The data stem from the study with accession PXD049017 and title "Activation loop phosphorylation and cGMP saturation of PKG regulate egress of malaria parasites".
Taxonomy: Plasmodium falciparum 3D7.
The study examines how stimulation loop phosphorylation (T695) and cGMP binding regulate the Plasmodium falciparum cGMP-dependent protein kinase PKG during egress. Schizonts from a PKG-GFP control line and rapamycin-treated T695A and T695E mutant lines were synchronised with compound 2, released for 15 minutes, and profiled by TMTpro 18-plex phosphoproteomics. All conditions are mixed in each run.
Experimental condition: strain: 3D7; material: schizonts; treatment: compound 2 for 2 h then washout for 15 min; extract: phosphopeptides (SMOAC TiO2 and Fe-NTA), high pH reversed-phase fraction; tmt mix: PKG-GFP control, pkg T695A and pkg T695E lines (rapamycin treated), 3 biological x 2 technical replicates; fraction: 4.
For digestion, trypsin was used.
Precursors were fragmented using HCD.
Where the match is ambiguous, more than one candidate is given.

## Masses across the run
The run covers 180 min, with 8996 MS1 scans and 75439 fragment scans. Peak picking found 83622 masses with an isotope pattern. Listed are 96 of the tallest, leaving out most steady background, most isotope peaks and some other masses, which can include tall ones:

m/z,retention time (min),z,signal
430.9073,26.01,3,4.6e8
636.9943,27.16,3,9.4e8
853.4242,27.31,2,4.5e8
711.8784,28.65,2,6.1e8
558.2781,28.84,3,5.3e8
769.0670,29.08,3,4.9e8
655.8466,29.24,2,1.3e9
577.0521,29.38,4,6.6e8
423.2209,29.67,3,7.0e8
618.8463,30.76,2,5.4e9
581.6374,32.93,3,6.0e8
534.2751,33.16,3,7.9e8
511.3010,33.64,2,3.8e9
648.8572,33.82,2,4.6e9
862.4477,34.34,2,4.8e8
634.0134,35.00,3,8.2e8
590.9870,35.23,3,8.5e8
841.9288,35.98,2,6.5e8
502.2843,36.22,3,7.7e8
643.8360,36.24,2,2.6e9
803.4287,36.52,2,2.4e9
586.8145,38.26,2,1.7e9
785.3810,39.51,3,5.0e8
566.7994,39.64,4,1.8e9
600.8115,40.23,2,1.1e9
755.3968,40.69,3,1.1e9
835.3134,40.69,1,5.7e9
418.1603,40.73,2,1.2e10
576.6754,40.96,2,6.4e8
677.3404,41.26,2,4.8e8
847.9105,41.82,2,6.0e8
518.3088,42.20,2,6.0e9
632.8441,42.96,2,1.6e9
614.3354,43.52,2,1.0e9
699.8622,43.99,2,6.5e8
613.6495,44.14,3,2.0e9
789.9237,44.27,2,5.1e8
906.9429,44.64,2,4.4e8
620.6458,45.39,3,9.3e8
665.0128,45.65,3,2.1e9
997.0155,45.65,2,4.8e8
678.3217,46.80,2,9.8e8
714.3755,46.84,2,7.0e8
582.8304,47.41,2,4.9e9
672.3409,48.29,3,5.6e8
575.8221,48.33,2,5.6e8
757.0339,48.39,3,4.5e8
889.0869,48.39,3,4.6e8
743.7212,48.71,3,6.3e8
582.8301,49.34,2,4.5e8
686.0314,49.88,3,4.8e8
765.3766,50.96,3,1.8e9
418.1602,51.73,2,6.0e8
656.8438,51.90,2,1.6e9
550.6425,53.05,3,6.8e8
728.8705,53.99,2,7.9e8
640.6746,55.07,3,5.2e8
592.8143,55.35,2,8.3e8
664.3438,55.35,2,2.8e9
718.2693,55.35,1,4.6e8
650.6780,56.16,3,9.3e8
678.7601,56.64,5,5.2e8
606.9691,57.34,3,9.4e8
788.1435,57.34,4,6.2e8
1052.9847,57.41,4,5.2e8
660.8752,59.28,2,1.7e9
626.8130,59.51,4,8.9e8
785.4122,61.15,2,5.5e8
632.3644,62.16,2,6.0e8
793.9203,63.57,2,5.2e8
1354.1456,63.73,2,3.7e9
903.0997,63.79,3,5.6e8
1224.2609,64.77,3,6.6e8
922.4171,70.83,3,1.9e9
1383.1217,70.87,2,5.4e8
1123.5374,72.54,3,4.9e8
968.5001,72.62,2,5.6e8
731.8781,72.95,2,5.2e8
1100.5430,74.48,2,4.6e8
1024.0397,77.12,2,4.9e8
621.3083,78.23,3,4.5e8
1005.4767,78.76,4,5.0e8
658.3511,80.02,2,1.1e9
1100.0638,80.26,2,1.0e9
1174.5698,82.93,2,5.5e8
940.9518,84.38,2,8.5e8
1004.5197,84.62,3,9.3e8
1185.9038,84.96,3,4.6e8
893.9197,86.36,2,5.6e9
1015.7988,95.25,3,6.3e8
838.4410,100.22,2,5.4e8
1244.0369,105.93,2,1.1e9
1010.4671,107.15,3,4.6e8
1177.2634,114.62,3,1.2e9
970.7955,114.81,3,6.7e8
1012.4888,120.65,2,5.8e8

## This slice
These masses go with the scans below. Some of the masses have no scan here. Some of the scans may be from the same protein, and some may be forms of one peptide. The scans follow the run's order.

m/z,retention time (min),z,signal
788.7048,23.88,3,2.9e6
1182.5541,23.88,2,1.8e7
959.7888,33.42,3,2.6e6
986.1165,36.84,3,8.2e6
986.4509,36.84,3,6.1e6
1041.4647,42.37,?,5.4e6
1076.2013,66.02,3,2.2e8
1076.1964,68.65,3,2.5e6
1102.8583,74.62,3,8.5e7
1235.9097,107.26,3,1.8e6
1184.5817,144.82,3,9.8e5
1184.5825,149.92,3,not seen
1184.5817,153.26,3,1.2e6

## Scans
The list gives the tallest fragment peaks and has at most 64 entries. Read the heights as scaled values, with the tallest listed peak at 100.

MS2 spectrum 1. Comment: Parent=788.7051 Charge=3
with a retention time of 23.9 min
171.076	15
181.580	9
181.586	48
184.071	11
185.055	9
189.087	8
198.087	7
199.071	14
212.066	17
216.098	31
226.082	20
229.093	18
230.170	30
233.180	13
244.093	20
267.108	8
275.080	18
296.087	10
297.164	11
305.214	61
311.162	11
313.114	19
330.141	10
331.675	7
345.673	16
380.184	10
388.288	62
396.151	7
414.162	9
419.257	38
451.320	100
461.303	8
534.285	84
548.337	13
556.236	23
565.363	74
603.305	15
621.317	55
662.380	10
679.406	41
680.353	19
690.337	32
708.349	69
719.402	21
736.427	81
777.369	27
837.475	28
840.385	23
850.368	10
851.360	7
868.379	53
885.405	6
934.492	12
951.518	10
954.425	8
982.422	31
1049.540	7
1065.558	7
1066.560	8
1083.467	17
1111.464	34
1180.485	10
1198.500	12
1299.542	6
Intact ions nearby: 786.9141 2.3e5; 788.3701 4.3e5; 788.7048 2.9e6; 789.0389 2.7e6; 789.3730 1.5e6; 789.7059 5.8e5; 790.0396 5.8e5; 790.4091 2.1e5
Annotation: 451.32 y1 | 565.36 y2 | 679.41 y3 | 736.43 y4 | 837.48 y5 | 951.52 y6 | 1065.56 y7 | 419.26 b1 | 534.29 b2 | 621.32 b3 | 708.35 b4 | 868.38 b5 | 982.42 b6 | 1111.46 b7 | 1198.50 b8 | 1299.54 b9 | 548.34 y2-NH3 | 662.38 y3-NH3 | 719.40 y4-NH3 | 934.49 y6-NH3 | 603.31 b3-H2O | 690.34 b4-H2O | 850.37 b5-H2O | 851.36 b5-NH3 | 1180.49 b8-H2O | 680.35 a4 | 840.39 a5 | 954.43 a6 | 1083.47 a7 | 171.08 int. ST-H2O | 189.09 int. ST | 198.09 int. TN-H2O | 216.10 int. TN | 226.08 int. NE-H2O | 229.09 int. NN | 244.09 int. NE | 275.08 int. C[+57.0215]N | 330.14 int. TNN | 305.21 intact tag | 1066.56 y7 isotope
Plausible peptides: {"[+304.2071]-NDSSC[+57.0215]NESTNNTGNNK[+304.2071]": "secure"}
Source protein: ethanolamine-phosphate cytidylyltransferase (PF3D7_1347700, Q8IDM2)

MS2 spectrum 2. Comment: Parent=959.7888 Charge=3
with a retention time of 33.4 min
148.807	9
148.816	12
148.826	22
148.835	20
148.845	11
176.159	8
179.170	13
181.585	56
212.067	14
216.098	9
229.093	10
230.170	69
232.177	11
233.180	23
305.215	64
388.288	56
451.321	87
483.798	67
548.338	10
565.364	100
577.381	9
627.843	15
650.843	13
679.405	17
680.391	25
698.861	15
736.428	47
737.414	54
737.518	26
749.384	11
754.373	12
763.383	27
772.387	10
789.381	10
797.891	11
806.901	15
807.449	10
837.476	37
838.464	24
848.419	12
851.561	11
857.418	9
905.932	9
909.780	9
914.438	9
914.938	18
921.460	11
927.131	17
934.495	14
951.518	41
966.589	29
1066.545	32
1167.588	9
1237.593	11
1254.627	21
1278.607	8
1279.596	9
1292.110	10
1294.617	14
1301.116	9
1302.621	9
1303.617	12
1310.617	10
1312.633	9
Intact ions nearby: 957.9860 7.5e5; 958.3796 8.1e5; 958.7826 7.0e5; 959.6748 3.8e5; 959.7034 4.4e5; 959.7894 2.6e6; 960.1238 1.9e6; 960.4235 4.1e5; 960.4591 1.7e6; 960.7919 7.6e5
Compared with scan 1, this peptide measures about 513.25 Da heavier. Shared peaks include scan 1's y1, y2, y3, y4, y5 and y6.
Annotation: 451.32 y1 | 565.36 y2 | 679.41 y3 | 736.43 y4 | 837.48 y5 | 951.52 y6 | 1066.55 y7 | 1167.59 y8 | 737.52 b1 | 851.56 b2 | 966.59 b3 | 483.80 b3^2 | 650.84 b6^2 | 772.39 b8^2 | 548.34 y2-NH3 | 934.50 y6-NH3 | 698.86 b7-H2O^2 | 763.38 b8-H2O^2 | 806.90 b9-H3PO4^2 | 857.42 b10-H3PO4^2 | 914.94 b11-H3PO4^2 | 927.13 p-H3PO4^3 | 216.10 int. NT | 229.09 int. NN | 305.22 intact tag
Plausible peptides: {"[+304.2071]-K[+304.2071]NDSSC[+57.0215]NES[+79.9663]TN[+0.9840]NTGNNK[+304.2071]": "probable"}
Source protein: ethanolamine-phosphate cytidylyltransferase (PF3D7_1347700, Q8IDM2)

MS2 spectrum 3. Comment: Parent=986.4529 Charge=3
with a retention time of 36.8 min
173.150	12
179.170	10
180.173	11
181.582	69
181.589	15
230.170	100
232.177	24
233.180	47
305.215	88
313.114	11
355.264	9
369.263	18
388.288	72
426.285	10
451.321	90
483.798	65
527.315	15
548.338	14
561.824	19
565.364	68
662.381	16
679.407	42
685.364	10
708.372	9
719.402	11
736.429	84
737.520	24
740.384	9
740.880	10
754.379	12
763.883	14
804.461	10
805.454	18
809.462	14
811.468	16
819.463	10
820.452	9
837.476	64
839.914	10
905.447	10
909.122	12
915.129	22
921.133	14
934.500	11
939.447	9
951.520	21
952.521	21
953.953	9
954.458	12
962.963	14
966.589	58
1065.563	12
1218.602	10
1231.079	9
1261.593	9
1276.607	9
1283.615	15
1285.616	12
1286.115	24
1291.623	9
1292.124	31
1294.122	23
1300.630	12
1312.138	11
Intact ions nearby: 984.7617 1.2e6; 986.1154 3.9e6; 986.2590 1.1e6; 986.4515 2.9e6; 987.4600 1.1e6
Annotation: 451.32 y1 | 565.36 y2 | 679.41 y3 | 736.43 y4 | 837.48 y5 | 951.52 y6 | 1065.56 y7 | 737.52 b1 | 369.26 b1^2 | 426.29 b2^2 | 966.59 b3 | 483.80 b3^2 | 527.32 b4^2 | 548.34 y2-NH3 | 662.38 y3-NH3 | 719.40 y4-NH3 | 819.46 y5-H2O | 820.45 y5-NH3 | 934.50 y6-NH3 | 561.82 b5-H3PO4^2 | 305.22 intact tag | 952.52 y6 isotope
Plausible peptides: {"[+304.2071]-K[+304.2071]NDSS[+79.9663]C[+57.0215]NES[+79.9663]TNNTGNNK[+304.2071] selected as M+1": "favoured", "[+304.2071]-K[+304.2071]NDSS[+79.9663]C[+57.0215]NEST[+79.9663]NNTGNNK[+304.2071] selected as M+1": "outside chance"}
The peaks do not settle the modification site.
Source protein: ethanolamine-phosphate cytidylyltransferase (PF3D7_1347700, Q8IDM2)

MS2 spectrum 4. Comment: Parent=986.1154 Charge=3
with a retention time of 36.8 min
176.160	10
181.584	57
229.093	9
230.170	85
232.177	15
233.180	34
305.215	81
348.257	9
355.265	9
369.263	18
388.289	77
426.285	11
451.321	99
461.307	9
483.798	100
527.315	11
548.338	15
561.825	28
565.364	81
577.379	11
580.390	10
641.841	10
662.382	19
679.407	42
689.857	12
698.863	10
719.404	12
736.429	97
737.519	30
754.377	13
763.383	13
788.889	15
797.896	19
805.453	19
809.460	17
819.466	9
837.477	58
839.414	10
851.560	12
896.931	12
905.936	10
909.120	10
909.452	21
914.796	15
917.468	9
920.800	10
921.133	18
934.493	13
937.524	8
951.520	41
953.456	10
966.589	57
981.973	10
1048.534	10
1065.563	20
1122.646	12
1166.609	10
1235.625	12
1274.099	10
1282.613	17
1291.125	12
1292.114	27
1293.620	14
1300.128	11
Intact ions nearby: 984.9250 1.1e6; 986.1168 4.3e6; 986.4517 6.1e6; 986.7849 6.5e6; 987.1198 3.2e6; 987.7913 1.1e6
Compared with scan 2, the neutral mass is about 78.98 Da heavier. Recurring here: that scan's b3, b3^2, y1, y2, y3, y4, y5 and y6.
Annotation: 451.32 y1 | 565.36 y2 | 679.41 y3 | 736.43 y4 | 837.48 y5 | 951.52 y6 | 1065.56 y7 | 1166.61 y8 | 737.52 b1 | 369.26 b1^2 | 851.56 b2 | 426.29 b2^2 | 966.59 b3 | 483.80 b3^2 | 527.32 b4^2 | 548.34 y2-NH3 | 662.38 y3-NH3 | 719.40 y4-NH3 | 819.47 y5-H2O | 934.49 y6-NH3 | 1048.53 y7-NH3 | 1235.63 y9-H3PO4 | 1122.65 b5-H3PO4 | 561.83 b5-H3PO4^2 | 641.84 b6-H3PO4^2 | 698.86 b7-H3PO4^2 | 763.38 b8-H3PO4^2 | 953.46 p-H3PO4^3 | 229.09 int. NN | 305.22 intact tag
Plausible peptides: {"[+304.2071]-K[+304.2071]NDSS[+79.9663]C[+57.0215]NES[+79.9663]TNNTGNNK[+304.2071]": "probable"}
Source protein: ethanolamine-phosphate cytidylyltransferase (PF3D7_1347700, Q8IDM2)

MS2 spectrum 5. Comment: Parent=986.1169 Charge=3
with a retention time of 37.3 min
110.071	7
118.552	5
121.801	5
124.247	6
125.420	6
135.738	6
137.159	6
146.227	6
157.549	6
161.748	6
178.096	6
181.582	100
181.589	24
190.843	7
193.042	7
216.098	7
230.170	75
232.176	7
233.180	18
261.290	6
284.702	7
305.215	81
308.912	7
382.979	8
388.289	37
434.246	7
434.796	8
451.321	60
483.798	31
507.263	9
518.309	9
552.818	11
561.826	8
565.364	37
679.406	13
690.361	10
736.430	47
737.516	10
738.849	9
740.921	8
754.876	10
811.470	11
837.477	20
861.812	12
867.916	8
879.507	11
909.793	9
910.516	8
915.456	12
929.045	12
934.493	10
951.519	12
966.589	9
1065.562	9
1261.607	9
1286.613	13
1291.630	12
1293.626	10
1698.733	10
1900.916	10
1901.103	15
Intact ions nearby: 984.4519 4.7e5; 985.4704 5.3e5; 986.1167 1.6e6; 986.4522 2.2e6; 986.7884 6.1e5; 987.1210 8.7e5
Annotation: 451.32 y1 | 565.36 y2 | 679.41 y3 | 736.43 y4 | 837.48 y5 | 951.52 y6 | 1065.56 y7 | 737.52 b1 | 966.59 b3 | 483.80 b3^2 | 934.49 y6-NH3 | 518.31 b4-H3PO4^2 | 561.83 b5-H3PO4^2 | 738.85 b7-H2O^2 | 305.22 intact tag
Plausible peptides: {"[+304.2071]-K[+304.2071]NDS[+79.9663]SC[+57.0215]NES[+79.9663]TNNTGNNK[+304.2071]": "uncertain", "[+304.2071]-K[+304.2071]NDS[+79.9663]S[+79.9663]C[+57.0215]NESTNNTGNNK[+304.2071]": "uncertain", "[+304.2071]-K[+304.2071]NDS[+79.9663]SC[+57.0215]NEST[+79.9663]NNTGNNK[+304.2071]": "outside chance"}
The peaks do not settle the modification site.
Source protein: ethanolamine-phosphate cytidylyltransferase (PF3D7_1347700, Q8IDM2)

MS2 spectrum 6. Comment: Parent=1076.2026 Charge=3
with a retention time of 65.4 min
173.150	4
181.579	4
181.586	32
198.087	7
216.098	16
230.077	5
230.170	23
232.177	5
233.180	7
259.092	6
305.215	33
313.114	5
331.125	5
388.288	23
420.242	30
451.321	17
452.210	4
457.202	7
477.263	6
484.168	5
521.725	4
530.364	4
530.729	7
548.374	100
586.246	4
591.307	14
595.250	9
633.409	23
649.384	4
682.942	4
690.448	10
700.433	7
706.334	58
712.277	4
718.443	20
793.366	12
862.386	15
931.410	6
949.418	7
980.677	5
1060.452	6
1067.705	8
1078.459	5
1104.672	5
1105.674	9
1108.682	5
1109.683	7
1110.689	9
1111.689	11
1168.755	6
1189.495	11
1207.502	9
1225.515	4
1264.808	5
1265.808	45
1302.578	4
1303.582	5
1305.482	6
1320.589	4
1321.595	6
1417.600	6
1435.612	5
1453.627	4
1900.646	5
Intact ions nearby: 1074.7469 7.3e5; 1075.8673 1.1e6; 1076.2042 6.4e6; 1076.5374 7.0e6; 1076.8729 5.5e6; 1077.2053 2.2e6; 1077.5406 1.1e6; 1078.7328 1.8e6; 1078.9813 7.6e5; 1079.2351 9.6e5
Annotation: 451.32 y1 | 548.37 y2 | 980.68 y3 | 1067.71 y4 | 1168.76 y5 | 1265.81 y6 | 633.41 y6^2 | 682.94 y7^2 | 420.24 b1 | 477.26 b2 | 591.31 b3 | 706.33 b4 | 793.37 b5 | 1305.48 b9 | 530.36 y2-H2O | 862.39 b6-H3PO4 | 949.42 b7-H3PO4 | 1078.46 b8-H3PO4 | 1207.50 b9-H3PO4 | 1320.59 b10-H3PO4 | 1435.61 b11-H3PO4 | 198.09 int. NT-H2O | 216.10 int. NT | 230.08 int. ND | 259.09 int. EE | 313.11 int. DNT-H2O | 331.13 int. DNT | 718.44 int. PTSK[+304.2071] | 305.22 intact tag | 1321.60 b10-H3PO4 isotope
Plausible peptides: {"[+304.2071]-DGNDSS[+79.9663]SEELDNTNVPTSK[+304.2071]PK[+304.2071]": "uncertain", "[+304.2071]-DGNDSSS[+79.9663]EELDNTNVPTSK[+304.2071]PK[+304.2071]": "outside chance"}
The peaks do not settle the modification site.
Source protein: Plasmodium RESA N-terminal domain-containing protein (PF3D7_0731300, Q8IBE9)

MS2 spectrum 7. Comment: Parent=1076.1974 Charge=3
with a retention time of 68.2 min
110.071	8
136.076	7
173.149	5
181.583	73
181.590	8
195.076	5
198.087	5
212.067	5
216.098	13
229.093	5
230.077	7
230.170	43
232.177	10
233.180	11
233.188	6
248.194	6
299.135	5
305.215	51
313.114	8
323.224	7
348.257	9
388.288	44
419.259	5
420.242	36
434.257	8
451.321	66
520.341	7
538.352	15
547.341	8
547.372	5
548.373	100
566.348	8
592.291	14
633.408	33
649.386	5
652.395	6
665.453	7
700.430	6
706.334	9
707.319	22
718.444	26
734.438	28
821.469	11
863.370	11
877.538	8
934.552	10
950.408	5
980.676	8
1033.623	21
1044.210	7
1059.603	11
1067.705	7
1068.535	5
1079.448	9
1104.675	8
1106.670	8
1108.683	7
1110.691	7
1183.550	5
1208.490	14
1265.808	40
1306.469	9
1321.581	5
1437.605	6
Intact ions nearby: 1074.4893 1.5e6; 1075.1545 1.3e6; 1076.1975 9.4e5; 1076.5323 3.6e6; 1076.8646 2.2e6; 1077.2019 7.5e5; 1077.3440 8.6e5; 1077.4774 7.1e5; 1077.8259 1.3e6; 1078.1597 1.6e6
Annotation: 451.32 y1 | 548.37 y2 | 980.68 y3 | 1067.71 y4 | 1265.81 y6 | 633.41 y6^2 | 420.24 b1 | 706.33 b4 | 718.44 int. PTSK[+304.2071] | 305.22 intact tag
Plausible peptides: {"[+304.2071]-DGNDS[+79.9663]SSEELDNTNVPTSK[+304.2071]PK[+304.2071]": "outside chance", "[+304.2071]-DGNDSS[+79.9663]SEELDNTNVPTSK[+304.2071]PK[+304.2071]": "outside chance", "[+304.2071]-DGNDSSS[+79.9663]EELDNTNVPTSK[+304.2071]PK[+304.2071]": "outside chance", "[+304.2071]-DGNDSSSEELDNT[+79.9663]NVPTSK[+304.2071]PK[+304.2071]": "outside chance"}
The peaks do not settle the modification site.
Source protein: Plasmodium RESA N-terminal domain-containing protein (PF3D7_0731300, Q8IBE9)

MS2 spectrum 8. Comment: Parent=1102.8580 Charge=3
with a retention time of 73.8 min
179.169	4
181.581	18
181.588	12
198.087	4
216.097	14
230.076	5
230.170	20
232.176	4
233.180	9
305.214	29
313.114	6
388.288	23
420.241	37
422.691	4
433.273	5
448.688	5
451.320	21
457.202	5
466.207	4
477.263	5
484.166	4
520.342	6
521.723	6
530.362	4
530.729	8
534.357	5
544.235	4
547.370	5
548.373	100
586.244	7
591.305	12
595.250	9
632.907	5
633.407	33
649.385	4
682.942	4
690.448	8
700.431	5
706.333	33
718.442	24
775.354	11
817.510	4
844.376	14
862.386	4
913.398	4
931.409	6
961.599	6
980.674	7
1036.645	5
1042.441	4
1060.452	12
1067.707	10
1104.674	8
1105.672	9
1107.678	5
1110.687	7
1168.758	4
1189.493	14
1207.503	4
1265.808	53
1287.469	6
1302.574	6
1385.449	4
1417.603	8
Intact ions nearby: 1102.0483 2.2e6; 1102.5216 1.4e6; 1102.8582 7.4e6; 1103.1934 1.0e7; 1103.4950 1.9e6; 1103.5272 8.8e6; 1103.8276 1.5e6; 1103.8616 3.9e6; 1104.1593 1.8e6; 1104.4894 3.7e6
Annotation: 451.32 y1 | 548.37 y2 | 980.67 y3 | 1067.71 y4 | 534.36 y4^2 | 1168.76 y5 | 1265.81 y6 | 633.41 y6^2 | 682.94 y7^2 | 420.24 b1 | 477.26 b2 | 591.31 b3 | 706.33 b4 | 1385.45 b9 | 530.36 y2-H2O | 775.35 b5-H3PO4 | 862.39 b6-H3PO4 | 1287.47 b9-H3PO4 | 198.09 int. NT-H2O | 216.10 int. NT | 230.08 int. ND | 520.34 int. SK[+304.2071] | 718.44 int. PTSK[+304.2071] | 305.21 intact tag
Plausible peptides: {"[+304.2071]-DGNDS[+79.9663]SS[+79.9663]EELDNTNVPTSK[+304.2071]PK[+304.2071]": "uncertain", "[+304.2071]-DGNDSS[+79.9663]S[+79.9663]EELDNTNVPTSK[+304.2071]PK[+304.2071]": "outside chance", "[+304.2071]-DGNDS[+79.9663]S[+79.9663]SEELDNTNVPTSK[+304.2071]PK[+304.2071]": "outside chance"}
The peaks do not settle the modification site.
Source protein: Plasmodium RESA N-terminal domain-containing protein (PF3D7_0731300, Q8IBE9)

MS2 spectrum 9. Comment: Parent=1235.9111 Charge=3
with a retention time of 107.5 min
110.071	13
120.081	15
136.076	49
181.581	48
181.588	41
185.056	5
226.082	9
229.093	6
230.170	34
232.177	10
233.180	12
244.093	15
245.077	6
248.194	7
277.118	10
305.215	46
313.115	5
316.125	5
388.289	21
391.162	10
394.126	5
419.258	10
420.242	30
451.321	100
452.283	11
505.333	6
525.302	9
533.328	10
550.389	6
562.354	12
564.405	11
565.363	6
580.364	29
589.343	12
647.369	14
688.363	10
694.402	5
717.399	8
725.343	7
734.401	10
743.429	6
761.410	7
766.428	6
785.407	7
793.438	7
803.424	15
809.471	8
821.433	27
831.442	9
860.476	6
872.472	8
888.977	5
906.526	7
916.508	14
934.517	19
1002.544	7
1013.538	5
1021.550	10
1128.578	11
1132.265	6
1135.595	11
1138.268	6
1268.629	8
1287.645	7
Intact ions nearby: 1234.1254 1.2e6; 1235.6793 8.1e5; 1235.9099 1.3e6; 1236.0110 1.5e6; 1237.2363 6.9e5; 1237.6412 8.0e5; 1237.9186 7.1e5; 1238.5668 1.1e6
Annotation: 451.32 y1 | 580.36 y2 | 809.47 y4 | 420.24 b1 | 533.33 b2 | 647.37 b3 | 734.40 b4 | 821.43 b5 | 934.52 b6 | 1021.55 b7 | 1135.60 b8 | 562.35 y2-H2O | 1268.63 y9-H3PO4 | 803.42 b5-H2O | 916.51 b6-H2O | 505.33 a2 | 793.44 a5 | 906.53 a6 | 316.13 int. SNN | 391.16 int. NEF | 120.08 immonium F | 305.22 intact tag
Plausible peptides: {"[+304.2071]-DINSSISNNSEEINEFEIDSSTS[+79.9663]TQEK[+304.2071]": "outside chance", "[+304.2071]-DINSSISNNSEEINEFEIDS[+79.9663]STSTQEK[+304.2071]": "outside chance", "[+304.2071]-DINSSISNNSEEINEFEIDSS[+79.9663]TSTQEK[+304.2071]": "outside chance", "[+304.2071]-DINSSISNNSEEINEFEIDSST[+79.9663]STQEK[+304.2071]": "outside chance"}
The peaks do not settle the modification site.
Source protein: ethanolamine-phosphate cytidylyltransferase (PF3D7_1347700, Q8IDM2), if the peptide is right

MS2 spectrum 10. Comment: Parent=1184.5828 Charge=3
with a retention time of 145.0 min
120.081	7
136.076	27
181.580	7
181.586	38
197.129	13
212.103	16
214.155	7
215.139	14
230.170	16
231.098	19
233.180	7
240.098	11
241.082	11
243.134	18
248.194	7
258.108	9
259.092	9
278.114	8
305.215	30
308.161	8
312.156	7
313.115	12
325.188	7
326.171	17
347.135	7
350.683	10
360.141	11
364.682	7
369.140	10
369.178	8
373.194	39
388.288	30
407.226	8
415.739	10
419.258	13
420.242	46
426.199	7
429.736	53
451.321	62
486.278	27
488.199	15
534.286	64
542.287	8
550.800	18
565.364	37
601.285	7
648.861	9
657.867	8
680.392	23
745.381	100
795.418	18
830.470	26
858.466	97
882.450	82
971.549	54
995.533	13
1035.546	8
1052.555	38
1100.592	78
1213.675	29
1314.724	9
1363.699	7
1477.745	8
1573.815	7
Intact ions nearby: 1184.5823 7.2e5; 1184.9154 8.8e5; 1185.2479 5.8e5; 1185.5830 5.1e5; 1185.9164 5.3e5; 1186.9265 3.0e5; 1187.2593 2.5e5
Annotation: 451.32 y1 | 565.36 y2 | 680.39 y3 | 795.42 y4 | 882.45 y5 | 995.53 y6 | 1052.56 y7 | 420.24 b1 | 534.29 b2 | 745.38 b4 | 858.47 b5 | 971.55 b6 | 1100.59 b7 | 1213.68 b8 | 1314.72 b9 | 1363.70 y10-H3PO4 | 1477.75 y11-H3PO4 | 830.47 a5 | 197.13 int. IT-H2O | 212.10 int. NP | 215.14 int. IT | 231.10 int. TE | 240.10 int. EQ-H2O | 241.08 int. EE-H2O | 243.13 int. LE | 258.11 int. EQ | 259.09 int. EE | 278.11 int. YN | 325.19 int. PNI | 360.14 int. TEE | 488.20 int. TEEQ | 136.08 immonium Y | 305.22 intact tag
Plausible peptides: {"[+304.2071]-DNPNILEITEEQIYNS[+79.9663]ELGISDDNK[+304.2071]": "secure"}
Source protein: ethanolamine-phosphate cytidylyltransferase (PF3D7_1347700, Q8IDM2)

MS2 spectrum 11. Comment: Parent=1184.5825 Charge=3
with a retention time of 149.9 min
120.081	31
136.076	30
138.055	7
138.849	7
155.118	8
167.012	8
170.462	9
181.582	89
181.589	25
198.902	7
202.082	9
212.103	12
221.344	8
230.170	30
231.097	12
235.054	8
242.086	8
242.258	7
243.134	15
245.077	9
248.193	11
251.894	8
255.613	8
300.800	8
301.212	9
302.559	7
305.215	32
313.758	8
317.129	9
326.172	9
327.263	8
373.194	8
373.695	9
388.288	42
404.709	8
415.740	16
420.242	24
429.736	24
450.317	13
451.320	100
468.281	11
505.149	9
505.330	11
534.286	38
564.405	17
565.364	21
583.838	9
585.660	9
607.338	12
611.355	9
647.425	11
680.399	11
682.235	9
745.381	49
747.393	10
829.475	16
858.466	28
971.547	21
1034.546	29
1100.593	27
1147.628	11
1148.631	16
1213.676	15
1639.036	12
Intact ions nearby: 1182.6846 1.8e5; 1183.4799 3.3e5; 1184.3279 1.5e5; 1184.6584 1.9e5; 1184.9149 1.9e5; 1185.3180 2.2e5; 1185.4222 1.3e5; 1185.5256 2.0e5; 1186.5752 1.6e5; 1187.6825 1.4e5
Same precursor as scan 10, but 5 min later. A modification may sit on another residue here, which would move the fragments between the two sites. Recurring here: that scan's b2, b4, b5, b6, b7, b8, y1 and y2.
Annotation: 451.32 y1 | 565.36 y2 | 420.24 b1 | 534.29 b2 | 745.38 b4 | 858.47 b5 | 971.55 b6 | 1100.59 b7 | 1213.68 b8 | 1034.55 y7-H3PO4 | 1147.63 y8-H3PO4 | 680.40 int. PNILEI | 136.08 immonium Y | 305.22 intact tag | 1148.63 y8-H3PO4 isotope
Plausible peptides: {"[+304.2071]-DNPNILEITEEQIYNSELGIS[+79.9663]DDNK[+304.2071]": "secure"}
Source protein: ethanolamine-phosphate cytidylyltransferase (PF3D7_1347700, Q8IDM2)

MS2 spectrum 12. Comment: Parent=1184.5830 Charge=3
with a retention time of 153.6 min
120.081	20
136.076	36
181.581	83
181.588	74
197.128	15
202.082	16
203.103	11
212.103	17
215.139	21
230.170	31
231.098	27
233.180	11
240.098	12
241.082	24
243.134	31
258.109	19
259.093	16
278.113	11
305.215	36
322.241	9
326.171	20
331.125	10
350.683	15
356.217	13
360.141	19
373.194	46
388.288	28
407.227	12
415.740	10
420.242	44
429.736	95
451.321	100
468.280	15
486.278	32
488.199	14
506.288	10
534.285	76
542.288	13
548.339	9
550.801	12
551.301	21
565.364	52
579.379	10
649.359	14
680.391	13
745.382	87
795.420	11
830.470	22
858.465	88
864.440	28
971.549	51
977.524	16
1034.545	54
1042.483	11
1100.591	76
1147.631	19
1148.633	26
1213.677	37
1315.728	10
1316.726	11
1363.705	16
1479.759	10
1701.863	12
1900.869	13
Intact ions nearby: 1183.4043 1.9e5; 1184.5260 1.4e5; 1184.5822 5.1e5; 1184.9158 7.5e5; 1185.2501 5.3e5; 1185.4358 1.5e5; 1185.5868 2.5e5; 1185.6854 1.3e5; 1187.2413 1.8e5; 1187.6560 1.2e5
The same precursor as scan 10, but 9 min later. A modification may sit on another residue here, which would move the fragments between the two sites. Shared peaks include that scan's b5, b6, b7, b8, y1, y2, y3 and y4.
Annotation: 451.32 y1 | 565.36 y2 | 680.39 y3 | 795.42 y4 | 420.24 b1 | 534.29 b2 | 745.38 b4 | 858.47 b5 | 971.55 b6 | 1100.59 b7 | 1213.68 b8 | 548.34 y2-NH3 | 864.44 y5-H3PO4 | 977.52 y6-H3PO4 | 1034.55 y7-H3PO4 | 1147.63 y8-H3PO4 | 1363.71 y10-H3PO4 | 506.29 a2 | 830.47 a5 | 197.13 int. IT-H2O | 202.08 int. NS | 203.10 int. TE-CO | 212.10 int. NP | 215.14 int. IT | 231.10 int. TE | 240.10 int. EQ-H2O | 241.08 int. EE-H2O | 243.13 int. LE | 258.11 int. EQ | 259.09 int. EE | 278.11 int. YN | 331.13 int. NSE | 356.22 int. ILE | 360.14 int. TEE | 488.20 int. TEEQ | 136.08 immonium Y | 305.22 intact tag | 1148.63 y8-H3PO4 isotope
Plausible peptides: {"[+304.2071]-DNPNILEITEEQIYNSELGIS[+79.9663]DDNK[+304.2071]": "secure"}
Source protein: ethanolamine-phosphate cytidylyltransferase (PF3D7_1347700, Q8IDM2)

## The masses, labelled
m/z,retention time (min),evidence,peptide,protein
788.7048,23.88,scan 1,[+304.2071]-NDSSC[+57.0215]NESTNNTGNNK[+304.2071],ethanolamine-phosphate cytidylyltransferase (Q8IDM2)
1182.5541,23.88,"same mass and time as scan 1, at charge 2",[+304.2071]-NDSSC[+57.0215]NESTNNTGNNK[+304.2071],ethanolamine-phosphate cytidylyltransferase (Q8IDM2)
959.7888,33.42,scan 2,[+304.2071]-K[+304.2071]NDSSC[+57.0215]NES[+79.9663]TN[+0.9840]NTGNNK[+304.2071],ethanolamine-phosphate cytidylyltransferase (Q8IDM2)
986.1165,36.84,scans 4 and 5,[+304.2071]-K[+304.2071]NDSS[+79.9663]C[+57.0215]NES[+79.9663]TNNTGNNK[+304.2071],ethanolamine-phosphate cytidylyltransferase (Q8IDM2)
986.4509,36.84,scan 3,[+304.2071]-K[+304.2071]NDSS[+79.9663]C[+57.0215]NES[+79.9663]TNNTGNNK[+304.2071] selected as M+1 (site uncertain),ethanolamine-phosphate cytidylyltransferase (Q8IDM2)
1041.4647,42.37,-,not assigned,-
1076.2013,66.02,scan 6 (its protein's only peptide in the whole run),[+304.2071]-DGNDSS[+79.9663]SEELDNTNVPTSK[+304.2071]PK[+304.2071] (site uncertain),Plasmodium RESA N-terminal domain-containing protein (Q8IBE9) (rests on one peptide)
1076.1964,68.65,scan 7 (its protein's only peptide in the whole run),[+304.2071]-DGNDS[+79.9663]SSEELDNTNVPTSK[+304.2071]PK[+304.2071] (site uncertain),Plasmodium RESA N-terminal domain-containing protein (Q8IBE9) (rests on one peptide)
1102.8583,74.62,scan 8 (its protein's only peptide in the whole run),[+304.2071]-DGNDS[+79.9663]SS[+79.9663]EELDNTNVPTSK[+304.2071]PK[+304.2071] (site uncertain),Plasmodium RESA N-terminal domain-containing protein (Q8IBE9) (rests on one peptide)
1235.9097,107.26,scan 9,[+304.2071]-DINSSISNNSEEINEFEIDSSTS[+79.9663]TQEK[+304.2071] (only a guess),"ethanolamine-phosphate cytidylyltransferase (Q8IDM2), if the peptide is right"
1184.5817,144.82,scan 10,[+304.2071]-DNPNILEITEEQIYNS[+79.9663]ELGISDDNK[+304.2071],ethanolamine-phosphate cytidylyltransferase (Q8IDM2)
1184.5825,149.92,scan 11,[+304.2071]-DNPNILEITEEQIYNSELGIS[+79.9663]DDNK[+304.2071],ethanolamine-phosphate cytidylyltransferase (Q8IDM2)
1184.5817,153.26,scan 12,[+304.2071]-DNPNILEITEEQIYNSELGIS[+79.9663]DDNK[+304.2071],ethanolamine-phosphate cytidylyltransferase (Q8IDM2)

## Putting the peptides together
- Scans 1, 2, 3, 4, 5, 10, 11 and 12: 3 peptides of ethanolamine-phosphate cytidylyltransferase (PF3D7_1347700, Q8IDM2). These scans cover residues 71-87 and 336-360 of its 573 residues. Scan 9 may belong here too.